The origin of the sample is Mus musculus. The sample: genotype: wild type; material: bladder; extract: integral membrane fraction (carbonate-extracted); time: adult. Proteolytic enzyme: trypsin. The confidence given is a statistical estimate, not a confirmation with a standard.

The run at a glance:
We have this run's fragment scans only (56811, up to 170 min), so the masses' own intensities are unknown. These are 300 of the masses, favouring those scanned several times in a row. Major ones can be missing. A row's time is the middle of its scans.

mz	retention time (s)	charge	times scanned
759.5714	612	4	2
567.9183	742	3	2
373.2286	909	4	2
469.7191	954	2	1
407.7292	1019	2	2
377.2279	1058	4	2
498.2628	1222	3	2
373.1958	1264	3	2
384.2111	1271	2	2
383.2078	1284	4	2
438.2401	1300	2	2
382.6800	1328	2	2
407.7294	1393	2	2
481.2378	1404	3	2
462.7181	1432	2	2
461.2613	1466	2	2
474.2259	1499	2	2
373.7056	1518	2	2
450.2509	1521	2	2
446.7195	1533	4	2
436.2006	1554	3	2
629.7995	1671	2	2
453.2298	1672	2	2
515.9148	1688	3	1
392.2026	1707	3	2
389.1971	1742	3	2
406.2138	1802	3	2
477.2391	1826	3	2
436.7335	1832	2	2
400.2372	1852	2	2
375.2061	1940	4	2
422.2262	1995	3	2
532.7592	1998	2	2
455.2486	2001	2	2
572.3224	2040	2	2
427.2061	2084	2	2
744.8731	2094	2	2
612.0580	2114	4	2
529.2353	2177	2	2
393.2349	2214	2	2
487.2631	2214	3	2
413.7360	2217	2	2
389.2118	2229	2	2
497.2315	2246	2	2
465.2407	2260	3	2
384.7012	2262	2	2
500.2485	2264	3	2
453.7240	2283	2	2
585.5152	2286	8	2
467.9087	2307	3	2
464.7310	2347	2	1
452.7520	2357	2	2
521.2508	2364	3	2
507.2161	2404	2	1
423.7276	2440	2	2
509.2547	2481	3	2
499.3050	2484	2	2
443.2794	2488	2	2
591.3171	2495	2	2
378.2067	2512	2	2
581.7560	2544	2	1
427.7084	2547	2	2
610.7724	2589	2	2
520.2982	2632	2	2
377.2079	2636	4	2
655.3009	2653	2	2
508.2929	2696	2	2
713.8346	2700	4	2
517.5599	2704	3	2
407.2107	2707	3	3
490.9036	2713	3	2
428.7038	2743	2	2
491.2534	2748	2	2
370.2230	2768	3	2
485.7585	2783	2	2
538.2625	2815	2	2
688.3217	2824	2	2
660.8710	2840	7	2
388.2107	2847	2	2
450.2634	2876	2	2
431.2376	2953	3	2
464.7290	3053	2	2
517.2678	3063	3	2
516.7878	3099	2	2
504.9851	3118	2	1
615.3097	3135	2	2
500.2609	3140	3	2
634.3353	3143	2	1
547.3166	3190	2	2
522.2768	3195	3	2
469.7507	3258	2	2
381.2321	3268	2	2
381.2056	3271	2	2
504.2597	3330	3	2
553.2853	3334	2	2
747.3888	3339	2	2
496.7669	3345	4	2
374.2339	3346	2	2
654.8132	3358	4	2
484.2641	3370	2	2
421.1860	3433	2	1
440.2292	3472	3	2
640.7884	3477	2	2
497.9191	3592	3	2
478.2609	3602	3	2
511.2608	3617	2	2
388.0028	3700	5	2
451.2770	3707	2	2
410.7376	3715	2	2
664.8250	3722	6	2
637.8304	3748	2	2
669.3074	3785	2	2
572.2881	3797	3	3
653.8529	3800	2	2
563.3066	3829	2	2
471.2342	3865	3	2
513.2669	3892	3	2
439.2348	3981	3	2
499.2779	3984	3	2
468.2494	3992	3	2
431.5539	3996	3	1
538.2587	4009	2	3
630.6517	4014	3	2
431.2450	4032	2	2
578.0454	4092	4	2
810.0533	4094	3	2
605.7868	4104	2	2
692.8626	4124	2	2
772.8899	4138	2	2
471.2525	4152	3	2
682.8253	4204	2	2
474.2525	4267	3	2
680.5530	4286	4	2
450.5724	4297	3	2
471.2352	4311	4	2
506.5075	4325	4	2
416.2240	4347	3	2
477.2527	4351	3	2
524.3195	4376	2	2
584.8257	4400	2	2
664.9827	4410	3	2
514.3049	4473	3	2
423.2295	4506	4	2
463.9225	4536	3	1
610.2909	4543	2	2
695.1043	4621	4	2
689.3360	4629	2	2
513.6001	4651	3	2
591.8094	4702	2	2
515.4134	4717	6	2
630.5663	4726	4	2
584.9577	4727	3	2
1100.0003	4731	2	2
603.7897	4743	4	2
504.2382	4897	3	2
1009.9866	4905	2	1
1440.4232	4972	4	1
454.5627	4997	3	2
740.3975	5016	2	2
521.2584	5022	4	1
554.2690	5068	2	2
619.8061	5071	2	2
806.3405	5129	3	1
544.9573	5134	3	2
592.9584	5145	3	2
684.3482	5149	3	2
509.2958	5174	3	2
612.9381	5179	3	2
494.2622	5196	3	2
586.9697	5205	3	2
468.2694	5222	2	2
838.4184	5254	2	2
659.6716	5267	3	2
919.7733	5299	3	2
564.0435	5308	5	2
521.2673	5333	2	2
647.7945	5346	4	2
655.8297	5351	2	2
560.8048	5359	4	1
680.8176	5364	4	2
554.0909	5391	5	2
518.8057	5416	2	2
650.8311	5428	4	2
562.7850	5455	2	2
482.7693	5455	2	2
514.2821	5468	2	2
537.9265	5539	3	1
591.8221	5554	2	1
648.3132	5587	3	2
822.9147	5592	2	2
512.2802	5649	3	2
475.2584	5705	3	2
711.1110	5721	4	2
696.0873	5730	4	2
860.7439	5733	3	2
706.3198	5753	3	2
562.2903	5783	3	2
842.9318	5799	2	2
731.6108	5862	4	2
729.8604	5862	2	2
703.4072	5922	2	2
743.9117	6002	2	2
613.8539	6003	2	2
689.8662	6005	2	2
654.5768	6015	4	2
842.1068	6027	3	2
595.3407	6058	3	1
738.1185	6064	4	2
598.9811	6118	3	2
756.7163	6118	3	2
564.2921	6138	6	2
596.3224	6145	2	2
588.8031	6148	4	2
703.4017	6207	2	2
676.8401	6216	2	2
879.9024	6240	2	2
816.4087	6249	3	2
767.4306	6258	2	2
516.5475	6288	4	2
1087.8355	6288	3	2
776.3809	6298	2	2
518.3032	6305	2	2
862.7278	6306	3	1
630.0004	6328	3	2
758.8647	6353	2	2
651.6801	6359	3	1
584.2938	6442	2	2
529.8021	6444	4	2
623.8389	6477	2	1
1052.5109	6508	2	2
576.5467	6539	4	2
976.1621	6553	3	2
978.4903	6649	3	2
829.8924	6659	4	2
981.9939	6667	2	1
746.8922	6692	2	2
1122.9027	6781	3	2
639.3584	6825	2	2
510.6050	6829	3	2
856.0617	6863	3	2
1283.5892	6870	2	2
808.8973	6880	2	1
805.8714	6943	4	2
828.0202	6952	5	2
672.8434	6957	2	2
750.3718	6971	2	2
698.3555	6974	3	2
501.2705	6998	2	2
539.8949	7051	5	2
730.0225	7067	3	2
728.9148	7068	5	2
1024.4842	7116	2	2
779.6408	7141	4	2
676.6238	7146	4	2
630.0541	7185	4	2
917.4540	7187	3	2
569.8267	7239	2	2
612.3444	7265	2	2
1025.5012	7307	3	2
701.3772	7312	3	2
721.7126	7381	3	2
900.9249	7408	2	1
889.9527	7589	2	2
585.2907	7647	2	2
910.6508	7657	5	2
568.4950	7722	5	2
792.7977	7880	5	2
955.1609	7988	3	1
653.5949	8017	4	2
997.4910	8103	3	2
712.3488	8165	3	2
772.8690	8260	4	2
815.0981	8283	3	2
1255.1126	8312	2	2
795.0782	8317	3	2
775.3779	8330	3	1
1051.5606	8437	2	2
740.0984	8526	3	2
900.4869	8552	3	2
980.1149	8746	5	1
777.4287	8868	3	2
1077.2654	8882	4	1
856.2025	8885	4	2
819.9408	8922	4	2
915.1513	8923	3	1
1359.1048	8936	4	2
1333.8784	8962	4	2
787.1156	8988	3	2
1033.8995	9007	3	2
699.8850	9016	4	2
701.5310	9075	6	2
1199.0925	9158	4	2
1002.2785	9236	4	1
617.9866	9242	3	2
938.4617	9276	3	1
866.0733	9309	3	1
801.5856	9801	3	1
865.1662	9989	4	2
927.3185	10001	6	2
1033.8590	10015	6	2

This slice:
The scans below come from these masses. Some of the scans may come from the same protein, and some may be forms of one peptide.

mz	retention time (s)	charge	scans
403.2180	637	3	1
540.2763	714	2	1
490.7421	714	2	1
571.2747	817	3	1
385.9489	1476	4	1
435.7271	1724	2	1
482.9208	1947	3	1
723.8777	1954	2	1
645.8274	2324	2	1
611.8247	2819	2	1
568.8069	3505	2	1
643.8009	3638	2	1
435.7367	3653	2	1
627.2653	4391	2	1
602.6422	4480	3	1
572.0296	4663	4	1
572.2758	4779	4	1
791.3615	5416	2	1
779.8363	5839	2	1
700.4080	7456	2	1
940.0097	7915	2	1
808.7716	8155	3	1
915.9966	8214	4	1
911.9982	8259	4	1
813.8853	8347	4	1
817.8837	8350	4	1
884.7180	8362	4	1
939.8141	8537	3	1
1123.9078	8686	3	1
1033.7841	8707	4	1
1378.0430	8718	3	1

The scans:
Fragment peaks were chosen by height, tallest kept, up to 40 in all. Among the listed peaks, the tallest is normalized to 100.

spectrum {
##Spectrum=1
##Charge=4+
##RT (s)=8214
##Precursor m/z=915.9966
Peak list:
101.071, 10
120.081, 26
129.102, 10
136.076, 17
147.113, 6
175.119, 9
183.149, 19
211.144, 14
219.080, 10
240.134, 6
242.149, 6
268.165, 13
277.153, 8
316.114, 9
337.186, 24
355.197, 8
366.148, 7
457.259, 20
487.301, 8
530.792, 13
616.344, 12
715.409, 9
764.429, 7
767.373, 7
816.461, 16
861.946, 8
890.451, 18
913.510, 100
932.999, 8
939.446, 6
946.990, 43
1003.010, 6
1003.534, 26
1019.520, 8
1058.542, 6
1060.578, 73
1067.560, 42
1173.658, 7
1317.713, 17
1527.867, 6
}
Likeliest peptide: AM[Oxidation]FPPHLEKPTLAC[Carbamidomethyl]IGLIQPLGSIFPTVELQAR
ID confidence: very strong
Close rivals: none found
Source protein: Dimethylaniline monooxygenase [N-oxide-forming] 2 (Fmo2, Q8K2I3)
Assigned peaks:
mz,ion
175.119,y_1
487.301,y_4
616.344,y_5
715.409,y_6
816.461,y_7
913.510,y_8
457.259,y_8++
1060.578,y_9
530.792,y_9++
1173.658,y_10
1317.713,y_12
1527.867,y_14
764.429,y_14++
219.080,b_2
366.148,b_3
939.446,b_8
861.946,b_15++
890.451,b_16++
946.990,b_17++
1003.534,b_18++
1067.560,b_19++
183.149,internal-PL-CO
211.144,internal-PL
242.149,internal-IQ
268.165,internal-PLG
337.186,internal-EKP-H2O
355.197,internal-EKP
101.071,Imm-Q
120.081,Imm-F

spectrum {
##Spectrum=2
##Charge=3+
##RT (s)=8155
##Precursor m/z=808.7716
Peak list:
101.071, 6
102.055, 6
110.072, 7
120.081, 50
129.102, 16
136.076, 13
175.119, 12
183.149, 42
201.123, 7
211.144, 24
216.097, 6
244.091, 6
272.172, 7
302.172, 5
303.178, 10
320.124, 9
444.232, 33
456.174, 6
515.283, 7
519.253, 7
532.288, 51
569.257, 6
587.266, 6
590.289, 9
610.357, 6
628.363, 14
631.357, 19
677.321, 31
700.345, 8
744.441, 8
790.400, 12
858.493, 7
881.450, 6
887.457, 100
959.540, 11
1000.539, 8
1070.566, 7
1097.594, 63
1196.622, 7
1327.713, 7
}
Likeliest peptide: ETNELLKELGSLPLPLSASEQR
ID confidence: very strong
Close rivals: none found
Source protein: Syntaxin-12 (Stx12, Q9ER00)
Assigned peaks:
mz,ion
175.119,y_1
303.178,y_2
519.253,y_4
590.289,y_5
677.321,y_6
790.400,y_7
887.457,y_8
444.232,y_8++
1000.539,y_9
1097.594,y_10
587.266,b_5
700.345,b_6
1070.566,b_9
1327.713,b_12
456.174,b_4-H2O
569.257,b_5-H2O
1196.622,b_11-H2O
102.055,a_1
183.149,internal-LP-CO
201.123,internal-SL
211.144,internal-LP
216.097,internal-TN
244.091,internal-NE
101.071,Imm-Q

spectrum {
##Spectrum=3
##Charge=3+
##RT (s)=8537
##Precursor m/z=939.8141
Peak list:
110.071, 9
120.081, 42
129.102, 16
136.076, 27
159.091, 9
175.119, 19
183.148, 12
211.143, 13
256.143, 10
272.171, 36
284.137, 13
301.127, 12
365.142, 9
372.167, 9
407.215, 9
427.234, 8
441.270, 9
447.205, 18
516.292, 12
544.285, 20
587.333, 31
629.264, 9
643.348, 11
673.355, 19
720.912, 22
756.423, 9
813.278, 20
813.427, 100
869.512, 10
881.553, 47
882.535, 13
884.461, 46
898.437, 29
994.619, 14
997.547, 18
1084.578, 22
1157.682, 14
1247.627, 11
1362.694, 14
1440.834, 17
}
Likeliest peptide: NWAQELGVPIFSIDYSLAPEAPFPR
ID confidence: very strong
Close rivals: none found
Source protein: Hormone-sensitive lipase (Lipe, P54310)
Assigned peaks:
mz,ion
175.119,y_1
272.171,y_2
516.292,y_4
587.333,y_5
813.427,y_7
407.215,y_7++
884.461,y_8
997.547,y_9
1084.578,y_10
1247.627,y_11
301.127,b_2
372.167,b_3
629.264,b_5
898.437,b_8
183.148,internal-PI-CO
211.143,internal-PI
673.355,internal-PIFSID
120.081,Imm-F
136.076,Imm-Y
159.091,Imm-W

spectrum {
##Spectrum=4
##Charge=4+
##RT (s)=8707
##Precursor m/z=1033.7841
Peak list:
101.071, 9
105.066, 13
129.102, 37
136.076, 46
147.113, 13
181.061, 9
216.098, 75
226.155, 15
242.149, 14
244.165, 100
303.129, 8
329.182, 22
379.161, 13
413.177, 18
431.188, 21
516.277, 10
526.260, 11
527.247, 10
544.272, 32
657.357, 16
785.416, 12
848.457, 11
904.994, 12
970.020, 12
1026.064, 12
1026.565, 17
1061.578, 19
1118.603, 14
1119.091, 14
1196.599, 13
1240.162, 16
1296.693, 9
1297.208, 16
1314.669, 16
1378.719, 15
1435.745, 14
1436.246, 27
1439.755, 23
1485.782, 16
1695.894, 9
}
Likeliest peptide: SQSQILQTNYVDYLDELALEIGAKPDFVSLFFKDPK
ID confidence: strong
Close rivals: none found
Source protein: Dimethylaniline monooxygenase [N-oxide-forming] 2 (Fmo2, Q8K2I3)
Assigned peaks:
mz,ion
147.113,y_1
244.165,y_2
1439.755,y_12
1695.894,y_15
848.457,y_15++
904.994,y_16++
1026.064,y_18++
1061.578,y_19++
1240.162,y_22++
1296.693,y_23++
1435.745,y_25++
216.098,b_2
303.129,b_3
431.188,b_4
544.272,b_5
657.357,b_6
785.416,b_7
129.102,y_1-H2O
226.155,y_2-H2O
413.177,b_4-H2O
526.260,b_5-H2O
527.247,b_5-NH3
516.277,a_5
242.149,internal-QI
329.182,internal-SQI
379.161,internal-TNY
101.071,Imm-Q
136.076,Imm-Y
1026.565,y_18++ isotope
1436.246,y_25++ isotope

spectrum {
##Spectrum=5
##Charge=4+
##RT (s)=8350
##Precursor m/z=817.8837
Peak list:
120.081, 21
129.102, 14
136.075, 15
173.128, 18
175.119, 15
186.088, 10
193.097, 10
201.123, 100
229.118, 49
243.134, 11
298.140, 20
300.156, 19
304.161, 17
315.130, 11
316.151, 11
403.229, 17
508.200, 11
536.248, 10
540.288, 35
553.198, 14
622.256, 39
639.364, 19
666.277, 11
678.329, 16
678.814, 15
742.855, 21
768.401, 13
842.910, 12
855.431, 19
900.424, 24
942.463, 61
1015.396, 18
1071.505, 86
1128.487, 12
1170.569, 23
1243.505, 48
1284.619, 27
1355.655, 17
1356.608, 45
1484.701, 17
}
Likeliest peptide: DLAMM[Oxidation]IHDQGDLIDSIEANVESSEVHVER
ID confidence: weak
Close rivals: DLAM[Oxidation]MIHDQGDLIDSIEANVESSEVHVER [weak]
Same sequence; the site is what is uncertain.
Source protein: Syntaxin-12 (Stx12, Q9ER00)
Assigned peaks for the first candidate:
mz,ion
175.119,y_1
304.161,y_2
403.229,y_3
540.288,y_4
639.364,y_5
768.401,y_6
855.431,y_7
942.463,y_8
1071.505,y_9
1170.569,y_10
1284.619,y_11
1355.655,y_12
678.329,y_12++
1484.701,y_13
742.855,y_13++
842.910,y_15++
900.424,y_16++
229.118,b_2
300.156,b_3
1128.487,b_10
1243.505,b_11
622.256,b_11++
201.123,a_2
186.088,internal-QG
243.134,internal-IE
298.140,internal-IDS-H2O
315.130,internal-EAN
316.151,internal-IDS

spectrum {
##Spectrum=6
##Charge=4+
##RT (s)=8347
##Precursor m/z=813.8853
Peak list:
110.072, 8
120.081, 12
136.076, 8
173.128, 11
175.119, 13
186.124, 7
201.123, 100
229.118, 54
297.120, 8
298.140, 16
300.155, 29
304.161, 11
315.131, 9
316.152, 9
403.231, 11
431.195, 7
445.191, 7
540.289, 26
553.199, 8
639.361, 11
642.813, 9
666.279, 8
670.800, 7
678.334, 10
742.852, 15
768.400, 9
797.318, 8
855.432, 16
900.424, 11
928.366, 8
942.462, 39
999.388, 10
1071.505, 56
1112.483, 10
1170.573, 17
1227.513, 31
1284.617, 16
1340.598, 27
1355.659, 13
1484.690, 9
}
Likeliest peptide: DLAMMIHDQGDLIDSIEANVESSEVHVER
ID confidence: very strong
Close rivals: none found
Source protein: Syntaxin-12 (Stx12, Q9ER00)
Assigned peaks:
mz,ion
175.119,y_1
304.161,y_2
403.231,y_3
540.289,y_4
639.361,y_5
768.400,y_6
855.432,y_7
942.462,y_8
1071.505,y_9
1170.573,y_10
1284.617,y_11
642.813,y_11++
1355.659,y_12
678.334,y_12++
1484.690,y_13
742.852,y_13++
900.424,y_16++
229.118,b_2
300.155,b_3
431.195,b_4
1112.483,b_10
1227.513,b_11
1340.598,b_12
670.800,b_12++
201.123,a_2
297.120,internal-EAN-H2O
298.140,internal-IDS-H2O
315.131,internal-EAN
316.152,internal-IDS
445.191,internal-DSIE
110.072,Imm-H

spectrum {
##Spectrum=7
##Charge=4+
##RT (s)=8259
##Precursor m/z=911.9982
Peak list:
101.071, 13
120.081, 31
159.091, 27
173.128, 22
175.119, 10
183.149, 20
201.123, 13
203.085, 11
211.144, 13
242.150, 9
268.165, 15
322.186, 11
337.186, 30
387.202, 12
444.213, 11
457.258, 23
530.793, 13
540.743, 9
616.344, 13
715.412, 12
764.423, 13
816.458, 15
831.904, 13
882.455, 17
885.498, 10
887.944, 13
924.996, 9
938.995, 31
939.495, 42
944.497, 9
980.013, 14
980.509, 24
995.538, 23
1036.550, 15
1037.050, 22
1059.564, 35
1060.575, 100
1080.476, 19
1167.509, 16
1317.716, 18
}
Compared with scan 1, the neutral mass is about 15.99 Da lighter. Recurring here: scan 1's y_5, y_6, y_7, y_8++, y_9, y_9++, y_12 and y_14++. Moved by the same mass, divided by the ion's charge: that scan's b_2 to 203.085, b_16++ to 882.455, b_17++ to 938.995, b_18++ to 995.538, b_19++ to 1059.564.
Likeliest peptide: AMFPPHLEKPTLAC[Carbamidomethyl]IGLIQPLGSIFPTVELQAR
ID confidence: strong
Close rivals: none found
Source protein: Dimethylaniline monooxygenase [N-oxide-forming] 2 (Fmo2, Q8K2I3)
Assigned peaks:
mz,ion
175.119,y_1
616.344,y_5
715.412,y_6
816.458,y_7
457.258,y_8++
1060.575,y_9
530.793,y_9++
1317.716,y_12
764.423,y_14++
203.085,b_2
882.455,b_16++
938.995,b_17++
995.538,b_18++
1059.564,b_19++
173.128,internal-SI-CO
183.149,internal-PL-CO
201.123,internal-SI
211.144,internal-PL
242.150,internal-IQ
268.165,internal-PLG
101.071,Imm-Q
120.081,Imm-F
939.495,b_17++ isotope

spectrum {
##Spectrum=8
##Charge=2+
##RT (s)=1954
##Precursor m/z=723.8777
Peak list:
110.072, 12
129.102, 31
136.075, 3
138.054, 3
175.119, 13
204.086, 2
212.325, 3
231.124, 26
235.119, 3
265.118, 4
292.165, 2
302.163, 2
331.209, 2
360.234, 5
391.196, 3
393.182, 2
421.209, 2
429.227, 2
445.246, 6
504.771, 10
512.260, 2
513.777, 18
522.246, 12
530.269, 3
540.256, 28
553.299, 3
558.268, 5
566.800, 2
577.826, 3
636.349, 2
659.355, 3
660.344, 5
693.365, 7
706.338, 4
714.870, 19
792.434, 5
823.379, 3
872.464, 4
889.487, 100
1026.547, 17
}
Likeliest peptide: EYKHPVGFEGKR
ID confidence: very strong
Close rivals: none found
Source protein: Dimethylaniline monooxygenase [N-oxide-forming] 2 (Fmo2, Q8K2I3)
Assigned peaks:
mz,ion
175.119,y_1
360.234,y_3
636.349,y_5
693.365,y_6
792.434,y_7
889.487,y_8
445.246,y_8++
1026.547,y_9
513.777,y_9++
577.826,y_10++
659.355,y_11++
421.209,b_3
558.268,b_4
872.464,y_8-NH3
504.771,y_9-H2O++
540.256,b_4-H2O
265.118,a_2
530.269,a_4
714.870,parent-H2O++
235.119,internal-HP
292.165,internal-YK
429.227,internal-YKH
110.072,Imm-H
136.075,Imm-Y

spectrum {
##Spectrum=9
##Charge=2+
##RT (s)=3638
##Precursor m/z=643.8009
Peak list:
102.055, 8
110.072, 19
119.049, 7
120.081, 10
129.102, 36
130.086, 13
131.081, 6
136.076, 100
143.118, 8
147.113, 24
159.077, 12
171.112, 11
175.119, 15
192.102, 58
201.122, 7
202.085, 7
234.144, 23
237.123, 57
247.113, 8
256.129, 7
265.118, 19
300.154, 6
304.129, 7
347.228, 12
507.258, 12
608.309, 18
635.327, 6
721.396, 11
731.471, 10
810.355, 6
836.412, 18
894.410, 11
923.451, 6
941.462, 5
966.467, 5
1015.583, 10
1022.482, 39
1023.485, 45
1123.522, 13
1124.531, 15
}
Likeliest peptide: YTGEDLTC[Carbamidomethyl]TVK
ID confidence: very strong
Close rivals: none found
Source protein: Fibronectin type III domain-containing protein 3B (Fndc3b, Q6NWW9)
Assigned peaks:
mz,ion
147.113,y_1
347.228,y_3
507.258,y_4
608.309,y_5
721.396,y_6
836.412,y_7
1022.482,y_9
1123.522,y_10
265.118,b_2
129.102,y_1-H2O
130.086,y_1-NH3
304.129,b_3-H2O
237.123,a_2
131.081,internal-TG-CO
159.077,internal-TG
201.122,internal-TV
102.055,Imm-E
136.076,Imm-Y
1023.485,y_9 isotope
1124.531,y_10 isotope

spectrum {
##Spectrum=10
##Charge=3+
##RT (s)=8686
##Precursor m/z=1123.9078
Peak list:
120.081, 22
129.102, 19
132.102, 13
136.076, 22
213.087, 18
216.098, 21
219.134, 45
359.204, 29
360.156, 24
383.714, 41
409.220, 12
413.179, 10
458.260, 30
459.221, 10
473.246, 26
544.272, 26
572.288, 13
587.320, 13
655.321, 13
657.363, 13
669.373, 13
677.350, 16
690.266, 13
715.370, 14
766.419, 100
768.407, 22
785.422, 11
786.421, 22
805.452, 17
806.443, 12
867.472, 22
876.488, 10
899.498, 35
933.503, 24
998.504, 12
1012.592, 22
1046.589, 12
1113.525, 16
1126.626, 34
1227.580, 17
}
Against scan 4, the neutral mass is about 762.41 Da lighter. The peaks in common include scan 4's b_2, b_5, b_6 and b_7. Moved by the same mass: scan 4's y_12 to 677.350 (y_6 here), y_15 to 933.503 (y_9 here).
Likeliest peptide: SQSQILQTNYVDYLDELALEIGAKPDFVSL
ID confidence: strong
Close rivals: none found
Source protein: Dimethylaniline monooxygenase [N-oxide-forming] 2 (Fmo2, Q8K2I3)
Assigned peaks:
mz,ion
132.102,y_1
219.134,y_2
677.350,y_6
805.452,y_7
876.488,y_8
933.503,y_9
1046.589,y_10
216.098,b_2
544.272,b_5
657.363,b_6
785.422,b_7
413.179,b_4-H2O
360.156,internal-PDF
459.221,internal-PDFV
120.081,Imm-F
136.076,Imm-Y

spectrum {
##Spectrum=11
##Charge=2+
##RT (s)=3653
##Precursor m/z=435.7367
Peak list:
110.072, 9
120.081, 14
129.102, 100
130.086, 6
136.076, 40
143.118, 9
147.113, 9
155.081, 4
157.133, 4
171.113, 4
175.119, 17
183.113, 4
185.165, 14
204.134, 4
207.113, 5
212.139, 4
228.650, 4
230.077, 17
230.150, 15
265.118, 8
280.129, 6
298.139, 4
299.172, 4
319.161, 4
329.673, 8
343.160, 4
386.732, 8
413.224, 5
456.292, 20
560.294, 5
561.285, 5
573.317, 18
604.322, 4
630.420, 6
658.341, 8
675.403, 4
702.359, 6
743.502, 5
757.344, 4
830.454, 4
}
Likeliest peptide: no confident match

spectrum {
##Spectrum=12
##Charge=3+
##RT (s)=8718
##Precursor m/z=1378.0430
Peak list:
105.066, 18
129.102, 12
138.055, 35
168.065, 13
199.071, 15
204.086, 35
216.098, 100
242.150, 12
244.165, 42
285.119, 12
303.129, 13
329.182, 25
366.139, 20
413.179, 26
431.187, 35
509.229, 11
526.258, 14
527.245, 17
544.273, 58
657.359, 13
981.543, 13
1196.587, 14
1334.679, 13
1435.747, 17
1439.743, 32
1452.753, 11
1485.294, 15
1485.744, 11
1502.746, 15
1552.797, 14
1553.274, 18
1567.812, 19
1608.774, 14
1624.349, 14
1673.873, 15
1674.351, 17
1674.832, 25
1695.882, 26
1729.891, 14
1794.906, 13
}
The same neutral mass as scan 4, at another charge and at about the same time. Recurring here: scan 4's b_3, b_4, b_5, b_6, y_2, y_12, y_15 and y_25++.
Likeliest peptide: SQSQILQTNYVDYLDELALEIGAKPDFVSLFFKDPK
ID confidence: strong
Close rivals: none found
Source protein: Dimethylaniline monooxygenase [N-oxide-forming] 2 (Fmo2, Q8K2I3)
Assigned peaks:
mz,ion
244.165,y_2
981.543,y_8
1439.743,y_12
1695.882,y_15
1435.747,y_25++
1485.294,y_26++
1674.351,y_29++
1794.906,y_31++
216.098,b_2
303.129,b_3
431.187,b_4
544.273,b_5
657.359,b_6
129.102,y_1-H2O
1729.891,y_30-NH3++
199.071,b_2-NH3
285.119,b_3-H2O
413.179,b_4-H2O
526.258,b_5-H2O
527.245,b_5-NH3
242.150,internal-QI
329.182,internal-SQI

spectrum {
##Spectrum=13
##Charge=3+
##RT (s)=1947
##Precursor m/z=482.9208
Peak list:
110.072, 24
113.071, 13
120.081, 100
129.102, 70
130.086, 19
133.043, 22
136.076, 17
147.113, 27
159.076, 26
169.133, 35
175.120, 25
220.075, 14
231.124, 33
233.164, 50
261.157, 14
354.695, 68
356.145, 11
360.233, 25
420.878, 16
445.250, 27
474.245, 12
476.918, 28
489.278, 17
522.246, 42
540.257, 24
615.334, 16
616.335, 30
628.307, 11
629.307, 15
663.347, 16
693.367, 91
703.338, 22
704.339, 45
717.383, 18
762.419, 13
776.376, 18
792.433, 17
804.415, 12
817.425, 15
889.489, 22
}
The same neutral mass as scan 8, in a different charge state and at about the same time. Shared peaks include scan 8's y_1, y_3, y_6, y_7, y_8 and y_8++.
Likeliest peptide: EYKHPVGFEGKR
ID confidence: very strong
Close rivals: none found
Source protein: Dimethylaniline monooxygenase [N-oxide-forming] 2 (Fmo2, Q8K2I3)
Assigned peaks:
mz,ion
175.120,y_1
360.233,y_3
489.278,y_4
693.367,y_6
792.433,y_7
889.489,y_8
445.250,y_8++
540.257,b_4-H2O
628.307,b_11-NH3++
476.918,parent-H2O+++
110.072,Imm-H
120.081,Imm-F
136.076,Imm-Y

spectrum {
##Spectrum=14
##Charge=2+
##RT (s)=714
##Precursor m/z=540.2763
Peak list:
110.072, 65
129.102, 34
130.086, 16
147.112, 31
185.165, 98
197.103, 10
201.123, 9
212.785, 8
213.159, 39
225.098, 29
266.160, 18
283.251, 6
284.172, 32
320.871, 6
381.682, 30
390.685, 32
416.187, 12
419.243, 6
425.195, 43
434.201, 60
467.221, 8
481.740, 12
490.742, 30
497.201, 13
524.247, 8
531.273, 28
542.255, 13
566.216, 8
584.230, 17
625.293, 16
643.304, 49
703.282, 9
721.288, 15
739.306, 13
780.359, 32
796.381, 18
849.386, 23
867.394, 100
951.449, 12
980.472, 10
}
Likeliest peptide: VLSHTEEHK
ID confidence: very strong
Close rivals: none found
Source protein: Very-long-chain (3R)-3-hydroxyacyl-CoA dehydratase 2 (Hacd2, Q9D3B1)
Assigned peaks:
mz,ion
147.112,y_1
284.172,y_2
542.255,y_4
643.304,y_5
780.359,y_6
390.685,y_6++
867.394,y_7
434.201,y_7++
980.472,y_8
490.742,y_8++
213.159,b_2
796.381,b_7
467.221,b_8++
129.102,y_1-H2O
130.086,y_1-NH3
266.160,y_2-H2O
524.247,y_4-H2O
625.293,y_5-H2O
381.682,y_6-H2O++
849.386,y_7-H2O
425.195,y_7-H2O++
481.740,y_8-H2O++
419.243,b_4-H2O
185.165,a_2
531.273,parent-H2O++
197.103,internal-SH-CO
201.123,internal-LS
225.098,internal-SH
497.201,internal-HTEE
110.072,Imm-H

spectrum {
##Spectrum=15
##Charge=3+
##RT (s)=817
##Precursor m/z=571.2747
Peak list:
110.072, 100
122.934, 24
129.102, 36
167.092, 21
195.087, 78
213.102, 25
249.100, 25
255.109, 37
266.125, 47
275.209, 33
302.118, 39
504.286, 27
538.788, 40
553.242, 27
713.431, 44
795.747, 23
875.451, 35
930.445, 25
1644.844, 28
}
Likeliest peptide: GHSGGSSGGGGGGSGGGPGIKK
ID confidence: weak
Close rivals: none found
Source protein: Fibronectin type III domain-containing protein 3B (Fndc3b, Q6NWW9), if the peptide is right
Assigned peaks:
mz,ion
275.209,y_2
713.431,y_8
195.087,b_2
129.102,y_1-H2O
167.092,a_2
110.072,Imm-H

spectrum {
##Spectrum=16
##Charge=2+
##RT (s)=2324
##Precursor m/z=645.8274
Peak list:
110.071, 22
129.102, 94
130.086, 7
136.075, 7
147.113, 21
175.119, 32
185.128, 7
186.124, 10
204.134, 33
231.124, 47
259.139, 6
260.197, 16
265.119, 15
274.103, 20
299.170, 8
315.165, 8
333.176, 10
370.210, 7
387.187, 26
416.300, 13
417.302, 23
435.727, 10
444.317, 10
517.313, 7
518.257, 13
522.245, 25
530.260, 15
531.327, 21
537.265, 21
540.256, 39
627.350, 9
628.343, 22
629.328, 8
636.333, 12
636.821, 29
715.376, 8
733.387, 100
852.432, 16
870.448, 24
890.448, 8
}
Against scan 13, the neutral mass is about 156.10 Da lighter. Shifted by that mass: that scan's y_3 to 204.134 (y_2 here), y_4 to 333.176 (y_3 here), y_6 to 537.265 (y_5 here), y_7 to 636.333 (y_6 here), y_8 to 733.387 (y_7 here).
Likeliest peptide: EYKHPVGFEGK
ID confidence: very strong
Close rivals: none found
Source protein: Dimethylaniline monooxygenase [N-oxide-forming] 2 (Fmo2, Q8K2I3)
Assigned peaks:
mz,ion
147.113,y_1
204.134,y_2
333.176,y_3
537.265,y_5
636.333,y_6
733.387,y_7
870.448,y_8
435.727,y_8++
129.102,y_1-H2O
130.086,y_1-NH3
186.124,y_2-H2O
315.165,y_3-H2O
715.376,y_7-H2O
852.432,y_8-H2O
540.256,b_4-H2O
265.119,a_2
636.821,parent-H2O++
530.260,internal-PVGFE
110.071,Imm-H
136.075,Imm-Y

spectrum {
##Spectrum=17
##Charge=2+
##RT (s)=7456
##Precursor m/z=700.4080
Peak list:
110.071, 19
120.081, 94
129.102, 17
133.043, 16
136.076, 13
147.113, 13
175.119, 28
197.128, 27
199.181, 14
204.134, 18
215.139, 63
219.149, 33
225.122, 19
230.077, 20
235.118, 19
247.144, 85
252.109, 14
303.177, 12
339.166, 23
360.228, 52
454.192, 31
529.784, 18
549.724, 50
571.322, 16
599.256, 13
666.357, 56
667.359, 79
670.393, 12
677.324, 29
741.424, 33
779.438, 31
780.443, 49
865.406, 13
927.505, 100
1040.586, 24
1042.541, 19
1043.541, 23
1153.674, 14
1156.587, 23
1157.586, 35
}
Likeliest peptide: VFLIWAVTHSVK
ID confidence: very strong
Close rivals: none found
Source protein: Very-long-chain (3R)-3-hydroxyacyl-CoA dehydratase 2 (Hacd2, Q9D3B1)
Assigned peaks:
mz,ion
147.113,y_1
571.322,y_5
670.393,y_6
741.424,y_7
927.505,y_8
1040.586,y_9
1153.674,y_10
247.144,b_2
360.228,b_3
129.102,y_1-H2O
219.149,a_2
110.071,Imm-H
120.081,Imm-F

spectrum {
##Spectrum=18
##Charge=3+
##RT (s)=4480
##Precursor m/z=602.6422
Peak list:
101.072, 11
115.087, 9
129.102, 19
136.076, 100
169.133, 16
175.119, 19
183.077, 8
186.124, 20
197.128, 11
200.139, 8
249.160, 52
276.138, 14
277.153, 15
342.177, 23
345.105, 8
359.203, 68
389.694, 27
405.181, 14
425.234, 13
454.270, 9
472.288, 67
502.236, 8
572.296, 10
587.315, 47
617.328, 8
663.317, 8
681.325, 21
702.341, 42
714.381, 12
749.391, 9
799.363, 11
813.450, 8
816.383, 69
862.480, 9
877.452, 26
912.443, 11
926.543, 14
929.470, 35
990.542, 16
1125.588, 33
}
Likeliest peptide: YLM[Oxidation]KEPVLNDDLPSR
ID confidence: very strong
Close rivals: none found
Source protein: Dimethylaniline monooxygenase [N-oxide-forming] 2 (Fmo2, Q8K2I3)
Assigned peaks:
mz,ion
175.119,y_1
359.203,y_3
472.288,y_4
587.315,y_5
702.341,y_6
816.383,y_7
929.470,y_8
1125.588,y_10
277.153,b_2
681.325,b_5
389.694,b_6++
877.452,b_7
990.542,b_8
342.177,y_3-NH3
799.363,y_7-NH3
912.443,y_8-NH3
617.328,b_5-CH4SO
663.317,b_5-H2O
714.381,b_6-CH4SO
813.450,b_7-CH4SO
249.160,a_2
169.133,internal-PV-CO
197.128,internal-PV
276.138,internal-M[Oxidation]K
345.105,internal-NDD
405.181,internal-M[Oxidation]KE
502.236,internal-M[Oxidation]KEP
136.076,Imm-Y

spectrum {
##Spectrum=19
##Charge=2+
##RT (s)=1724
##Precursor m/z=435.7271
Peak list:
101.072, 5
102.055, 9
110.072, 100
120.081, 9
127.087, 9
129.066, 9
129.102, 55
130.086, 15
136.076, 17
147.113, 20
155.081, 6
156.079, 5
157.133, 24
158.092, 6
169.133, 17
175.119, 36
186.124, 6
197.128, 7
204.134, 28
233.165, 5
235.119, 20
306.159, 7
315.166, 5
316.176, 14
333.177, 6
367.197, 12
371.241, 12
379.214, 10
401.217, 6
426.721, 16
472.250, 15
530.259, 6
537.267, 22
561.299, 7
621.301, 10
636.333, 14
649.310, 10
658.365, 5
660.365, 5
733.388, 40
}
Relative to scan 16, the neutral mass is about 420.20 Da lighter. Recurring here: scan 16's y_1, y_2, y_3, y_5, y_6 and y_7.
Likeliest peptide: HPVGFEGK
ID confidence: very strong
Close rivals: none found
Source protein: Dimethylaniline monooxygenase [N-oxide-forming] 2 (Fmo2, Q8K2I3)
Assigned peaks:
mz,ion
147.113,y_1
204.134,y_2
333.177,y_3
537.267,y_5
636.333,y_6
733.388,y_7
367.197,y_7++
235.119,b_2
129.102,y_1-H2O
130.086,y_1-NH3
186.124,y_2-H2O
315.166,y_3-H2O
316.176,b_3-H2O
649.310,b_6-H2O
426.721,parent-H2O++
169.133,internal-PV-CO
197.128,internal-PV
401.217,internal-PVGF
530.259,internal-PVGFE
102.055,Imm-E
110.072,Imm-H
120.081,Imm-F

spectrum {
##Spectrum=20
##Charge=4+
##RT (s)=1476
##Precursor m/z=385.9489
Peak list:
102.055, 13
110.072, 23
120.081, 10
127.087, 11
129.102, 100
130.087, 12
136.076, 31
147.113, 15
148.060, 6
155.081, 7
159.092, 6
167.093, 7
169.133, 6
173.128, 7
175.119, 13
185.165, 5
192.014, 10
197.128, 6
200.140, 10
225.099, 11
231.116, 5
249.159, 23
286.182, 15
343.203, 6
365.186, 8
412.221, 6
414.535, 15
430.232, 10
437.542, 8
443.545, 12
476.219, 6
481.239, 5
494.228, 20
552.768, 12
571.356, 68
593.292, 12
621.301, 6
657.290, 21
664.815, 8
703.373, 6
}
Likeliest peptide: VLSHTEEH[Carbamidomethyl]KKFE
ID confidence: very weak
Close rivals: VLSHTEEHK[Carbamidomethyl]KFE [very weak]; VLSHTEEHKK[Carbamidomethyl]FE [very weak]; VLSHTE[Carbamidomethyl]EHKKFE [very weak]
Same sequence; the site is what is uncertain.
Source protein: Very-long-chain (3R)-3-hydroxyacyl-CoA dehydratase 2 (Hacd2, Q9D3B1), if the peptide is right
Assigned peaks for the first candidate:
mz,ion
148.060,y_1
552.768,y_8++
621.301,y_9++
414.535,y_9+++
664.815,y_10++
443.545,y_10+++
481.239,y_11+++
185.165,a_2
102.055,Imm-E
110.072,Imm-H
120.081,Imm-F

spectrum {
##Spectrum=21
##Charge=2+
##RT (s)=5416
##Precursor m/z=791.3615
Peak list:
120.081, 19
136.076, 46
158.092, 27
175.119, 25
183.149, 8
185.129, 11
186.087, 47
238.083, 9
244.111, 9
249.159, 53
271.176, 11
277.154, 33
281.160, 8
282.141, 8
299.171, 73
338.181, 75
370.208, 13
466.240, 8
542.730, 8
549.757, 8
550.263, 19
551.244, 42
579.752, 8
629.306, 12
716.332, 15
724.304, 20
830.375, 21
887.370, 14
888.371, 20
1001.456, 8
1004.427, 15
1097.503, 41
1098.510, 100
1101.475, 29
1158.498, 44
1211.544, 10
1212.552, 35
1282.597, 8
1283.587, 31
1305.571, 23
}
Likeliest peptide: LYFGPC[Propionamide]NSYQYR
ID confidence: strong
Close rivals: none found
Source protein: Dimethylaniline monooxygenase [N-oxide-forming] 2 (Fmo2, Q8K2I3)
Assigned peaks:
mz,ion
175.119,y_1
338.181,y_2
466.240,y_3
629.306,y_4
716.332,y_5
830.375,y_6
1004.427,y_7
1101.475,y_8
551.244,y_8++
1158.498,y_9
579.752,y_9++
1305.571,y_10
277.154,b_2
158.092,y_1-NH3
542.730,y_8-NH3++
249.159,a_2
120.081,Imm-F
136.076,Imm-Y

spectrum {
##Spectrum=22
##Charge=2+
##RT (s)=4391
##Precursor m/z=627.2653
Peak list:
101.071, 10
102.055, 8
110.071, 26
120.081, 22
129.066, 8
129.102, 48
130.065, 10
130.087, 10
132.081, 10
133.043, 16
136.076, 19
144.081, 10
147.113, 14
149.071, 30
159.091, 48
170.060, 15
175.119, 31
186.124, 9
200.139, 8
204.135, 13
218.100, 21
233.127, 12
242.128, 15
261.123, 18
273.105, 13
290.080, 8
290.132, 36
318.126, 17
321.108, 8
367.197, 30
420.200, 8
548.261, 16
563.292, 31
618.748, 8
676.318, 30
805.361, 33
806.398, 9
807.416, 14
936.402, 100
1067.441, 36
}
Likeliest peptide: WMMEQQMNR
ID confidence: very strong
Close rivals: none found
Source protein: Dimethylaniline monooxygenase [N-oxide-forming] 2 (Fmo2, Q8K2I3)
Assigned peaks:
mz,ion
175.119,y_1
420.200,y_3
548.261,y_4
676.318,y_5
805.361,y_6
936.402,y_7
1067.441,y_8
318.126,b_2
290.132,a_2
618.748,parent-NH3++
101.071,Imm-Q
102.055,Imm-E
159.091,Imm-W

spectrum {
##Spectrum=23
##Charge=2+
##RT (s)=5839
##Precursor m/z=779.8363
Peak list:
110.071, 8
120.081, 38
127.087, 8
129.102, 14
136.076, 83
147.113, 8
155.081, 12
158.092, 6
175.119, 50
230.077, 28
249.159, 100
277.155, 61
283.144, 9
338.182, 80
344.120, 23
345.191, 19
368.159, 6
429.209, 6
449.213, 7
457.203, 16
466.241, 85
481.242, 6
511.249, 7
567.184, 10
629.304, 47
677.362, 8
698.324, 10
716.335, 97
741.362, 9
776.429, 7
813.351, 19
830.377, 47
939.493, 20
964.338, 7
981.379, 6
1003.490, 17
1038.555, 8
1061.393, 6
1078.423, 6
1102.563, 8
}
Compared with scan 21, the neutral mass is about 23.05 Da lighter. The peaks in common include scan 21's b_2, y_1, y_2, y_3, y_4, y_5 and y_6. Shifted by that mass: that scan's y_7 to 981.379, y_8 to 1078.423.
Likeliest peptide: LYFGPC[Trioxidation]NSYQYR
ID confidence: strong
Close rivals: none found
Source protein: Dimethylaniline monooxygenase [N-oxide-forming] 2 (Fmo2, Q8K2I3)
Assigned peaks:
mz,ion
175.119,y_1
338.182,y_2
466.241,y_3
629.304,y_4
716.335,y_5
830.377,y_6
981.379,y_7
1078.423,y_8
277.155,b_2
481.242,b_4
158.092,y_1-NH3
449.213,y_3-NH3
698.324,y_5-H2O
813.351,y_6-NH3
964.338,y_7-NH3
1061.393,y_8-NH3
249.159,a_2
127.087,internal-GP-CO
155.081,internal-GP
368.159,internal-YFG
120.081,Imm-F
136.076,Imm-Y

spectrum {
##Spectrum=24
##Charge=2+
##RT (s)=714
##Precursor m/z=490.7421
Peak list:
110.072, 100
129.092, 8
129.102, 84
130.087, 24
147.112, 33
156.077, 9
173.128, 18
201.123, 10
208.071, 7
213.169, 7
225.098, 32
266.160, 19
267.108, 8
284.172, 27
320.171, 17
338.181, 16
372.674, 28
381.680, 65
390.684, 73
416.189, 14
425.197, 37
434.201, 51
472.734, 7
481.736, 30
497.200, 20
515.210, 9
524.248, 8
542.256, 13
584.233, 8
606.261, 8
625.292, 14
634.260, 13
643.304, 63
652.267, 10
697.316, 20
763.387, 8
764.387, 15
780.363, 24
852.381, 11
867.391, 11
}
Against scan 14, this peptide measures about 99.07 Da lighter. The peaks in common include scan 14's y_1, y_2, y_4, y_5, y_6, y_6++, y_7 and y_7++. Moved by the same mass: scan 14's b_7 to 697.316 (b_6 here).
Likeliest peptide: LSHTEEHK
ID confidence: very strong
Close rivals: none found
Source protein: Very-long-chain (3R)-3-hydroxyacyl-CoA dehydratase 2 (Hacd2, Q9D3B1)
Assigned peaks:
mz,ion
147.112,y_1
284.172,y_2
542.256,y_4
643.304,y_5
780.363,y_6
390.684,y_6++
867.391,y_7
434.201,y_7++
201.123,b_2
338.181,b_3
697.316,b_6
129.102,y_1-H2O
130.087,y_1-NH3
266.160,y_2-H2O
524.248,y_4-H2O
625.292,y_5-H2O
381.680,y_6-H2O++
425.197,y_7-H2O++
320.171,b_3-H2O
173.128,a_2
481.736,parent-H2O++
225.098,internal-SH
267.108,internal-EH
497.200,internal-HTEE
110.072,Imm-H

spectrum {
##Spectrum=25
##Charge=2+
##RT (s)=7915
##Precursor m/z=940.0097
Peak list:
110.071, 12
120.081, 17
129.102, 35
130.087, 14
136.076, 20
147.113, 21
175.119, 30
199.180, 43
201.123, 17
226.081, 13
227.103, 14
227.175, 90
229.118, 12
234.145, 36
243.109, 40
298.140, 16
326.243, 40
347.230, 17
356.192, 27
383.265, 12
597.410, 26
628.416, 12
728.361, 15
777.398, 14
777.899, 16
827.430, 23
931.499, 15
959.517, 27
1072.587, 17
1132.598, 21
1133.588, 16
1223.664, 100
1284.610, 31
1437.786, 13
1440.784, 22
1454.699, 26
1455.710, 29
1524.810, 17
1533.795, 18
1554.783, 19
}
Likeliest peptide: ILVVGIGNSAADIASELSK and a sodium ion in place of a proton (+21.982 Da), position not fixed by the fragments
ID confidence: weak
Close rivals: none found
Source protein: Dimethylaniline monooxygenase [N-oxide-forming] 2 (Fmo2, Q8K2I3), if the peptide is right
Assigned peaks:
mz,ion
147.113,y_1
234.145,y_2
347.230,y_3
1284.610,y_13
1454.699,y_15
777.398,y_16++
227.175,b_2
326.243,b_3
1132.598,b_12
129.102,y_1-H2O
130.087,y_1-NH3
199.180,a_2
931.499,parent-NH3++
777.899,y_16++ isotope
1455.710,y_15 isotope

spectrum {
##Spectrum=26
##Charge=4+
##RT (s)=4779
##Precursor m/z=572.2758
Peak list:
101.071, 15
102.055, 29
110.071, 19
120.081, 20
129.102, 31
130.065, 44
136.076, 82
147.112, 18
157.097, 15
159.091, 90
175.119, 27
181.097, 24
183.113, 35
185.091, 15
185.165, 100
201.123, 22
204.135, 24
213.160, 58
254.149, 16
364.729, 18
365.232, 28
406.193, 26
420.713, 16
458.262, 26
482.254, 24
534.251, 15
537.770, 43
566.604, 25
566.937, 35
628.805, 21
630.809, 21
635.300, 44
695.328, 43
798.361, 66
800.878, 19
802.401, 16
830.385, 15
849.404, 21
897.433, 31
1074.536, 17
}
Likeliest peptide: KRPDFASSGQWEVYTQSN[Deamidated]GK
ID confidence: strong
Close rivals: none found
Source protein: Dimethylaniline monooxygenase [N-oxide-forming] 2 (Fmo2, Q8K2I3)
Assigned peaks:
mz,ion
147.112,y_1
204.135,y_2
406.193,y_4
534.251,y_5
635.300,y_6
798.361,y_7
897.433,y_8
1074.536,b_10
537.770,b_10++
630.809,b_11++
695.328,b_12++
129.102,y_1-H2O
365.232,b_3-NH3
101.071,Imm-Q
102.055,Imm-E
120.081,Imm-F
136.076,Imm-Y
159.091,Imm-W

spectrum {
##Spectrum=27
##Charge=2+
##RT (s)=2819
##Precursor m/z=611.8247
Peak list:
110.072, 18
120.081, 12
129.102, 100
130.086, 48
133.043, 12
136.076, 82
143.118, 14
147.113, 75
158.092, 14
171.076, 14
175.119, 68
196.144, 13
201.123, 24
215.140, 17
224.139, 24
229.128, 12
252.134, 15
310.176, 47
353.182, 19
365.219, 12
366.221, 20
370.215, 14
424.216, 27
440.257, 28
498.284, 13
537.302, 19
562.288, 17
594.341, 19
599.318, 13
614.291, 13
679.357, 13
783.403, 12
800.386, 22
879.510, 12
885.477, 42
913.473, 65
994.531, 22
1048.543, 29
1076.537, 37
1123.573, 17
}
Likeliest peptide: VEDNRVSLYK
ID confidence: very strong
Close rivals: none found
Source protein: Dimethylaniline monooxygenase [N-oxide-forming] 2 (Fmo2, Q8K2I3)
Assigned peaks:
mz,ion
147.113,y_1
310.176,y_2
879.510,y_7
440.257,y_7++
994.531,y_8
1123.573,y_9
562.288,y_9++
614.291,b_5
800.386,b_7
913.473,b_8
1076.537,b_9
129.102,y_1-H2O
130.086,y_1-NH3
201.123,a_2
885.477,a_8
1048.543,a_9
136.076,Imm-Y

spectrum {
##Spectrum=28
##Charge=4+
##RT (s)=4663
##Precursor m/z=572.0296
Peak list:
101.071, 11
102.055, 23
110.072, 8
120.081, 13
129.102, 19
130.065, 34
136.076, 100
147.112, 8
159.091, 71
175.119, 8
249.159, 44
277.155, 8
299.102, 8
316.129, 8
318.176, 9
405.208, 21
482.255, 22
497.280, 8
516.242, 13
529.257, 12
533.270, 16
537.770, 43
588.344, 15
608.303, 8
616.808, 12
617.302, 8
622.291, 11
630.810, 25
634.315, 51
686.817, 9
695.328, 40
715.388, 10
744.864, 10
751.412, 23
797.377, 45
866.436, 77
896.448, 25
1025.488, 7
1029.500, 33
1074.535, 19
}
Compared with scan 26, the neutral mass is about 0.98 Da lighter. Recurring here: that scan's b_10, b_10++, b_11++, b_12++ and y_1. Shifted by that mass: that scan's y_4 to 405.208, y_5 to 533.270, y_6 to 634.315, y_7 to 797.377, y_8 to 896.448.
Likeliest peptide: KRPDFASSGQWEVYTQSNGK
ID confidence: very strong
Close rivals: none found
Source protein: Dimethylaniline monooxygenase [N-oxide-forming] 2 (Fmo2, Q8K2I3)
Assigned peaks:
mz,ion
147.112,y_1
318.176,y_3
405.208,y_4
533.270,y_5
634.315,y_6
797.377,y_7
896.448,y_8
1025.488,y_9
497.280,b_4
715.388,b_6
1074.535,b_10
537.770,b_10++
630.810,b_11++
695.328,b_12++
744.864,b_13++
129.102,y_1-H2O
516.242,y_5-NH3
529.257,b_10-NH3++
622.291,b_11-NH3++
686.817,b_12-NH3++
316.129,internal-WE
101.071,Imm-Q
102.055,Imm-E
120.081,Imm-F
136.076,Imm-Y
159.091,Imm-W
Probable second peptide in the scan: IYDYNSVIR (2+, m/z 571.80): y_1 175.119, b_2 277.155, y_5 588.344, y_6 751.412, y_7 866.436, y_8 1029.500

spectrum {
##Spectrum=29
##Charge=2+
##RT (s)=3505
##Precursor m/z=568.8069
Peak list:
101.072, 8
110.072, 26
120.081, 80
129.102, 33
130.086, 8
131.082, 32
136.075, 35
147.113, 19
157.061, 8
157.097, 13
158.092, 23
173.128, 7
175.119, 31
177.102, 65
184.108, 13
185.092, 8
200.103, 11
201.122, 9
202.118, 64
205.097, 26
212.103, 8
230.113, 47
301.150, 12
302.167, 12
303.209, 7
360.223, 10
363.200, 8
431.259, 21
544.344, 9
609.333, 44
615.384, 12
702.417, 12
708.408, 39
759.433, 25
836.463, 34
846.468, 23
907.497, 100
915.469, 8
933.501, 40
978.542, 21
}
Likeliest peptide: [Carbamidomethyl]-TAAQVFVSTR
ID confidence: moderate
Close rivals: none found
Source protein: Dimethylaniline monooxygenase [N-oxide-forming] 2 (Fmo2, Q8K2I3), if the peptide is right
Assigned peaks:
mz,ion
175.119,y_1
363.200,y_3
609.333,y_5
708.408,y_6
836.463,y_7
907.497,y_8
978.542,y_9
230.113,b_2
301.150,b_3
158.092,y_1-NH3
212.103,b_2-H2O
131.082,a_1
202.118,a_2
200.103,internal-AQ
101.072,Imm-Q
120.081,Imm-F

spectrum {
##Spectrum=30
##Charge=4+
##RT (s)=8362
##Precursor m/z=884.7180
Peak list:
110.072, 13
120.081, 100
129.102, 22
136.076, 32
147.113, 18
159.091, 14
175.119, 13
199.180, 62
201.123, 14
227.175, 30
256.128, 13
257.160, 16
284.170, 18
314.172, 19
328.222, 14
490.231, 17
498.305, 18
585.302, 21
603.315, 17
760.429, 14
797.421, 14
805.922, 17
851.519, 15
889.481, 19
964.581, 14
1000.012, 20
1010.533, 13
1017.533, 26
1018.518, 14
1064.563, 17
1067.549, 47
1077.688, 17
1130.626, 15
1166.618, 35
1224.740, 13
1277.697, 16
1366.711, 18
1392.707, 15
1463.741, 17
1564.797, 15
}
Likeliest peptide: LLTINRPGVLFFEGDEGLTADFLQEYVTLHK
ID confidence: very strong
Close rivals: none found
Source protein: Hormone-sensitive lipase (Lipe, P54310)
Assigned peaks:
mz,ion
147.113,y_1
284.170,y_2
498.305,y_4
760.429,y_6
889.481,y_7
1017.533,y_8
1130.626,y_9
1277.697,y_10
1392.707,y_11
1463.741,y_12
1564.797,y_13
1018.518,y_18++
227.175,b_2
328.222,b_3
964.581,b_9
1077.688,b_10
1224.740,b_11
129.102,y_1-H2O
199.180,a_2
201.123,internal-VT
110.072,Imm-H
120.081,Imm-F
136.076,Imm-Y

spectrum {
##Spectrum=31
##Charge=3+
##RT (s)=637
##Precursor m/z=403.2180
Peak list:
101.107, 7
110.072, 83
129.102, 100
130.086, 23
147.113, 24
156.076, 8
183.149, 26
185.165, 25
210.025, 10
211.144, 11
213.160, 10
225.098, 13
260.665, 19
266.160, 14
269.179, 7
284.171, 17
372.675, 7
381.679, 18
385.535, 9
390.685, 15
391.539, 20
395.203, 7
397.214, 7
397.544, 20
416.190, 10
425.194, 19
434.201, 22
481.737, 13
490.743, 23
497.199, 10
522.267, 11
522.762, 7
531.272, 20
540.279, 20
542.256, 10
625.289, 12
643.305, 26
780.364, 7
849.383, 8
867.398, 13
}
Compared with scan 14, this peptide measures about 128.09 Da heavier. Shared peaks include scan 14's y_2, y_4, y_5, y_6, y_6++, y_7, y_7++ and y_8++. Moved by the same mass, divided by the ion's charge: that scan's b_8++ to 531.272 (b_9++ here).
Likeliest peptide: KVLSHTEEHK
ID confidence: very strong
Close rivals: none found
Source protein: Very-long-chain (3R)-3-hydroxyacyl-CoA dehydratase 2 (Hacd2, Q9D3B1)
Assigned peaks:
mz,ion
147.113,y_1
284.171,y_2
542.256,y_4
643.305,y_5
780.364,y_6
390.685,y_6++
867.398,y_7
434.201,y_7++
490.743,y_8++
540.279,y_9++
531.272,b_9++
129.102,y_1-H2O
130.086,y_1-NH3
266.160,y_2-H2O
395.203,y_3-H2O
625.289,y_5-H2O
381.679,y_6-H2O++
849.383,y_7-H2O
425.194,y_7-H2O++
481.737,y_8-H2O++
211.144,b_2-NH3
522.267,b_9-H2O++
522.762,b_9-NH3++
101.107,a_1
397.214,parent-H2O+++
397.544,parent-NH3+++
185.165,internal-VL-CO
213.160,internal-VL
225.098,internal-SH
497.199,internal-HTEE
110.072,Imm-H

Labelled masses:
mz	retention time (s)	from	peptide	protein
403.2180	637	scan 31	KVLSHTEEHK	Hacd2
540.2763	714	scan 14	VLSHTEEHK	Hacd2
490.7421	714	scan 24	LSHTEEHK	Hacd2
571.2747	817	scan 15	GHSGGSSGGGGGGSGGGPGIKK (uncertain)	Fndc3b, if the peptide is right
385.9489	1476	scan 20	VLSHTEEH[Carbamidomethyl]KKFE (only a guess)	Hacd2, if the peptide is right
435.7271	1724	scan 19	HPVGFEGK	Fmo2
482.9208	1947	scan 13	EYKHPVGFEGKR	Fmo2
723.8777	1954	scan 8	EYKHPVGFEGKR	Fmo2
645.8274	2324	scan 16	EYKHPVGFEGK	Fmo2
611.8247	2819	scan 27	VEDNRVSLYK	Fmo2
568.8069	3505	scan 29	[Carbamidomethyl]-TAAQVFVSTR (uncertain)	Fmo2, if the peptide is right
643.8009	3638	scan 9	YTGEDLTC[Carbamidomethyl]TVK	Fndc3b
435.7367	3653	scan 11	unknown	-
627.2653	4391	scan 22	WMMEQQMNR	Fmo2
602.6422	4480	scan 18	YLM[Oxidation]KEPVLNDDLPSR	Fmo2
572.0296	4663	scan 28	KRPDFASSGQWEVYTQSNGK	Fmo2
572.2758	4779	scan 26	KRPDFASSGQWEVYTQSN[Deamidated]GK	Fmo2
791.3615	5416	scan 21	LYFGPC[Propionamide]NSYQYR	Fmo2
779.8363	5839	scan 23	LYFGPC[Trioxidation]NSYQYR	Fmo2
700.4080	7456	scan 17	VFLIWAVTHSVK	Hacd2
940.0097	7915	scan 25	ILVVGIGNSAADIASELSK + a sodium ion in place of a proton (+21.982 Da) (site open) (only a guess)	Fmo2, if the peptide is right
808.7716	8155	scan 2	ETNELLKELGSLPLPLSASEQR	Stx12
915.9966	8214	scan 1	AM[Oxidation]FPPHLEKPTLAC[Carbamidomethyl]IGLIQPLGSIFPTVELQAR	Fmo2
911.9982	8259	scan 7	AMFPPHLEKPTLAC[Carbamidomethyl]IGLIQPLGSIFPTVELQAR	Fmo2
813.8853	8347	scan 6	DLAMMIHDQGDLIDSIEANVESSEVHVER	Stx12
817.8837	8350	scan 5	DLAMM[Oxidation]IHDQGDLIDSIEANVESSEVHVER (site uncertain)	Stx12
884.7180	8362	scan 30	LLTINRPGVLFFEGDEGLTADFLQEYVTLHK	Lipe
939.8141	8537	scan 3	NWAQELGVPIFSIDYSLAPEAPFPR	Lipe
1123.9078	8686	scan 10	SQSQILQTNYVDYLDELALEIGAKPDFVSL	Fmo2
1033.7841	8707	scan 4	SQSQILQTNYVDYLDELALEIGAKPDFVSLFFKDPK	Fmo2
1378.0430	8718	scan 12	SQSQILQTNYVDYLDELALEIGAKPDFVSLFFKDPK	Fmo2

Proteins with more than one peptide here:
- Scans 1, 4, 7, 8, 10, 12, 13, 16, 18, 19, 21, 22, 23, 26, 27 and 28: 11 peptides of Dimethylaniline monooxygenase [N-oxide-forming] 2 (Fmo2, Q8K2I3). These scans cover residues 115-134, 175-186, 254-262, 277-291, 345-387, 423-458 and 463-474 of its 535 residues. Scans 25 and 29 may belong here too.
- Scans 2, 5 and 6: 2 peptides of Syntaxin-12 (Stx12, Q9ER00). These scans cover residues 76-97 and 204-232 of its 274 residues.
- Scans 3 and 30: 2 peptides of Hormone-sensitive lipase (Lipe, P54310). These scans cover residues 131-161 and 367-391 of its 759 residues.
- Scans 14, 17, 24 and 31: 4 peptides of Very-long-chain (3R)-3-hydroxyacyl-CoA dehydratase 2 (Hacd2, Q9D3B1). These scans cover residues 115-126 and 242-251 of its 254 residues. Scan 20 may belong here too.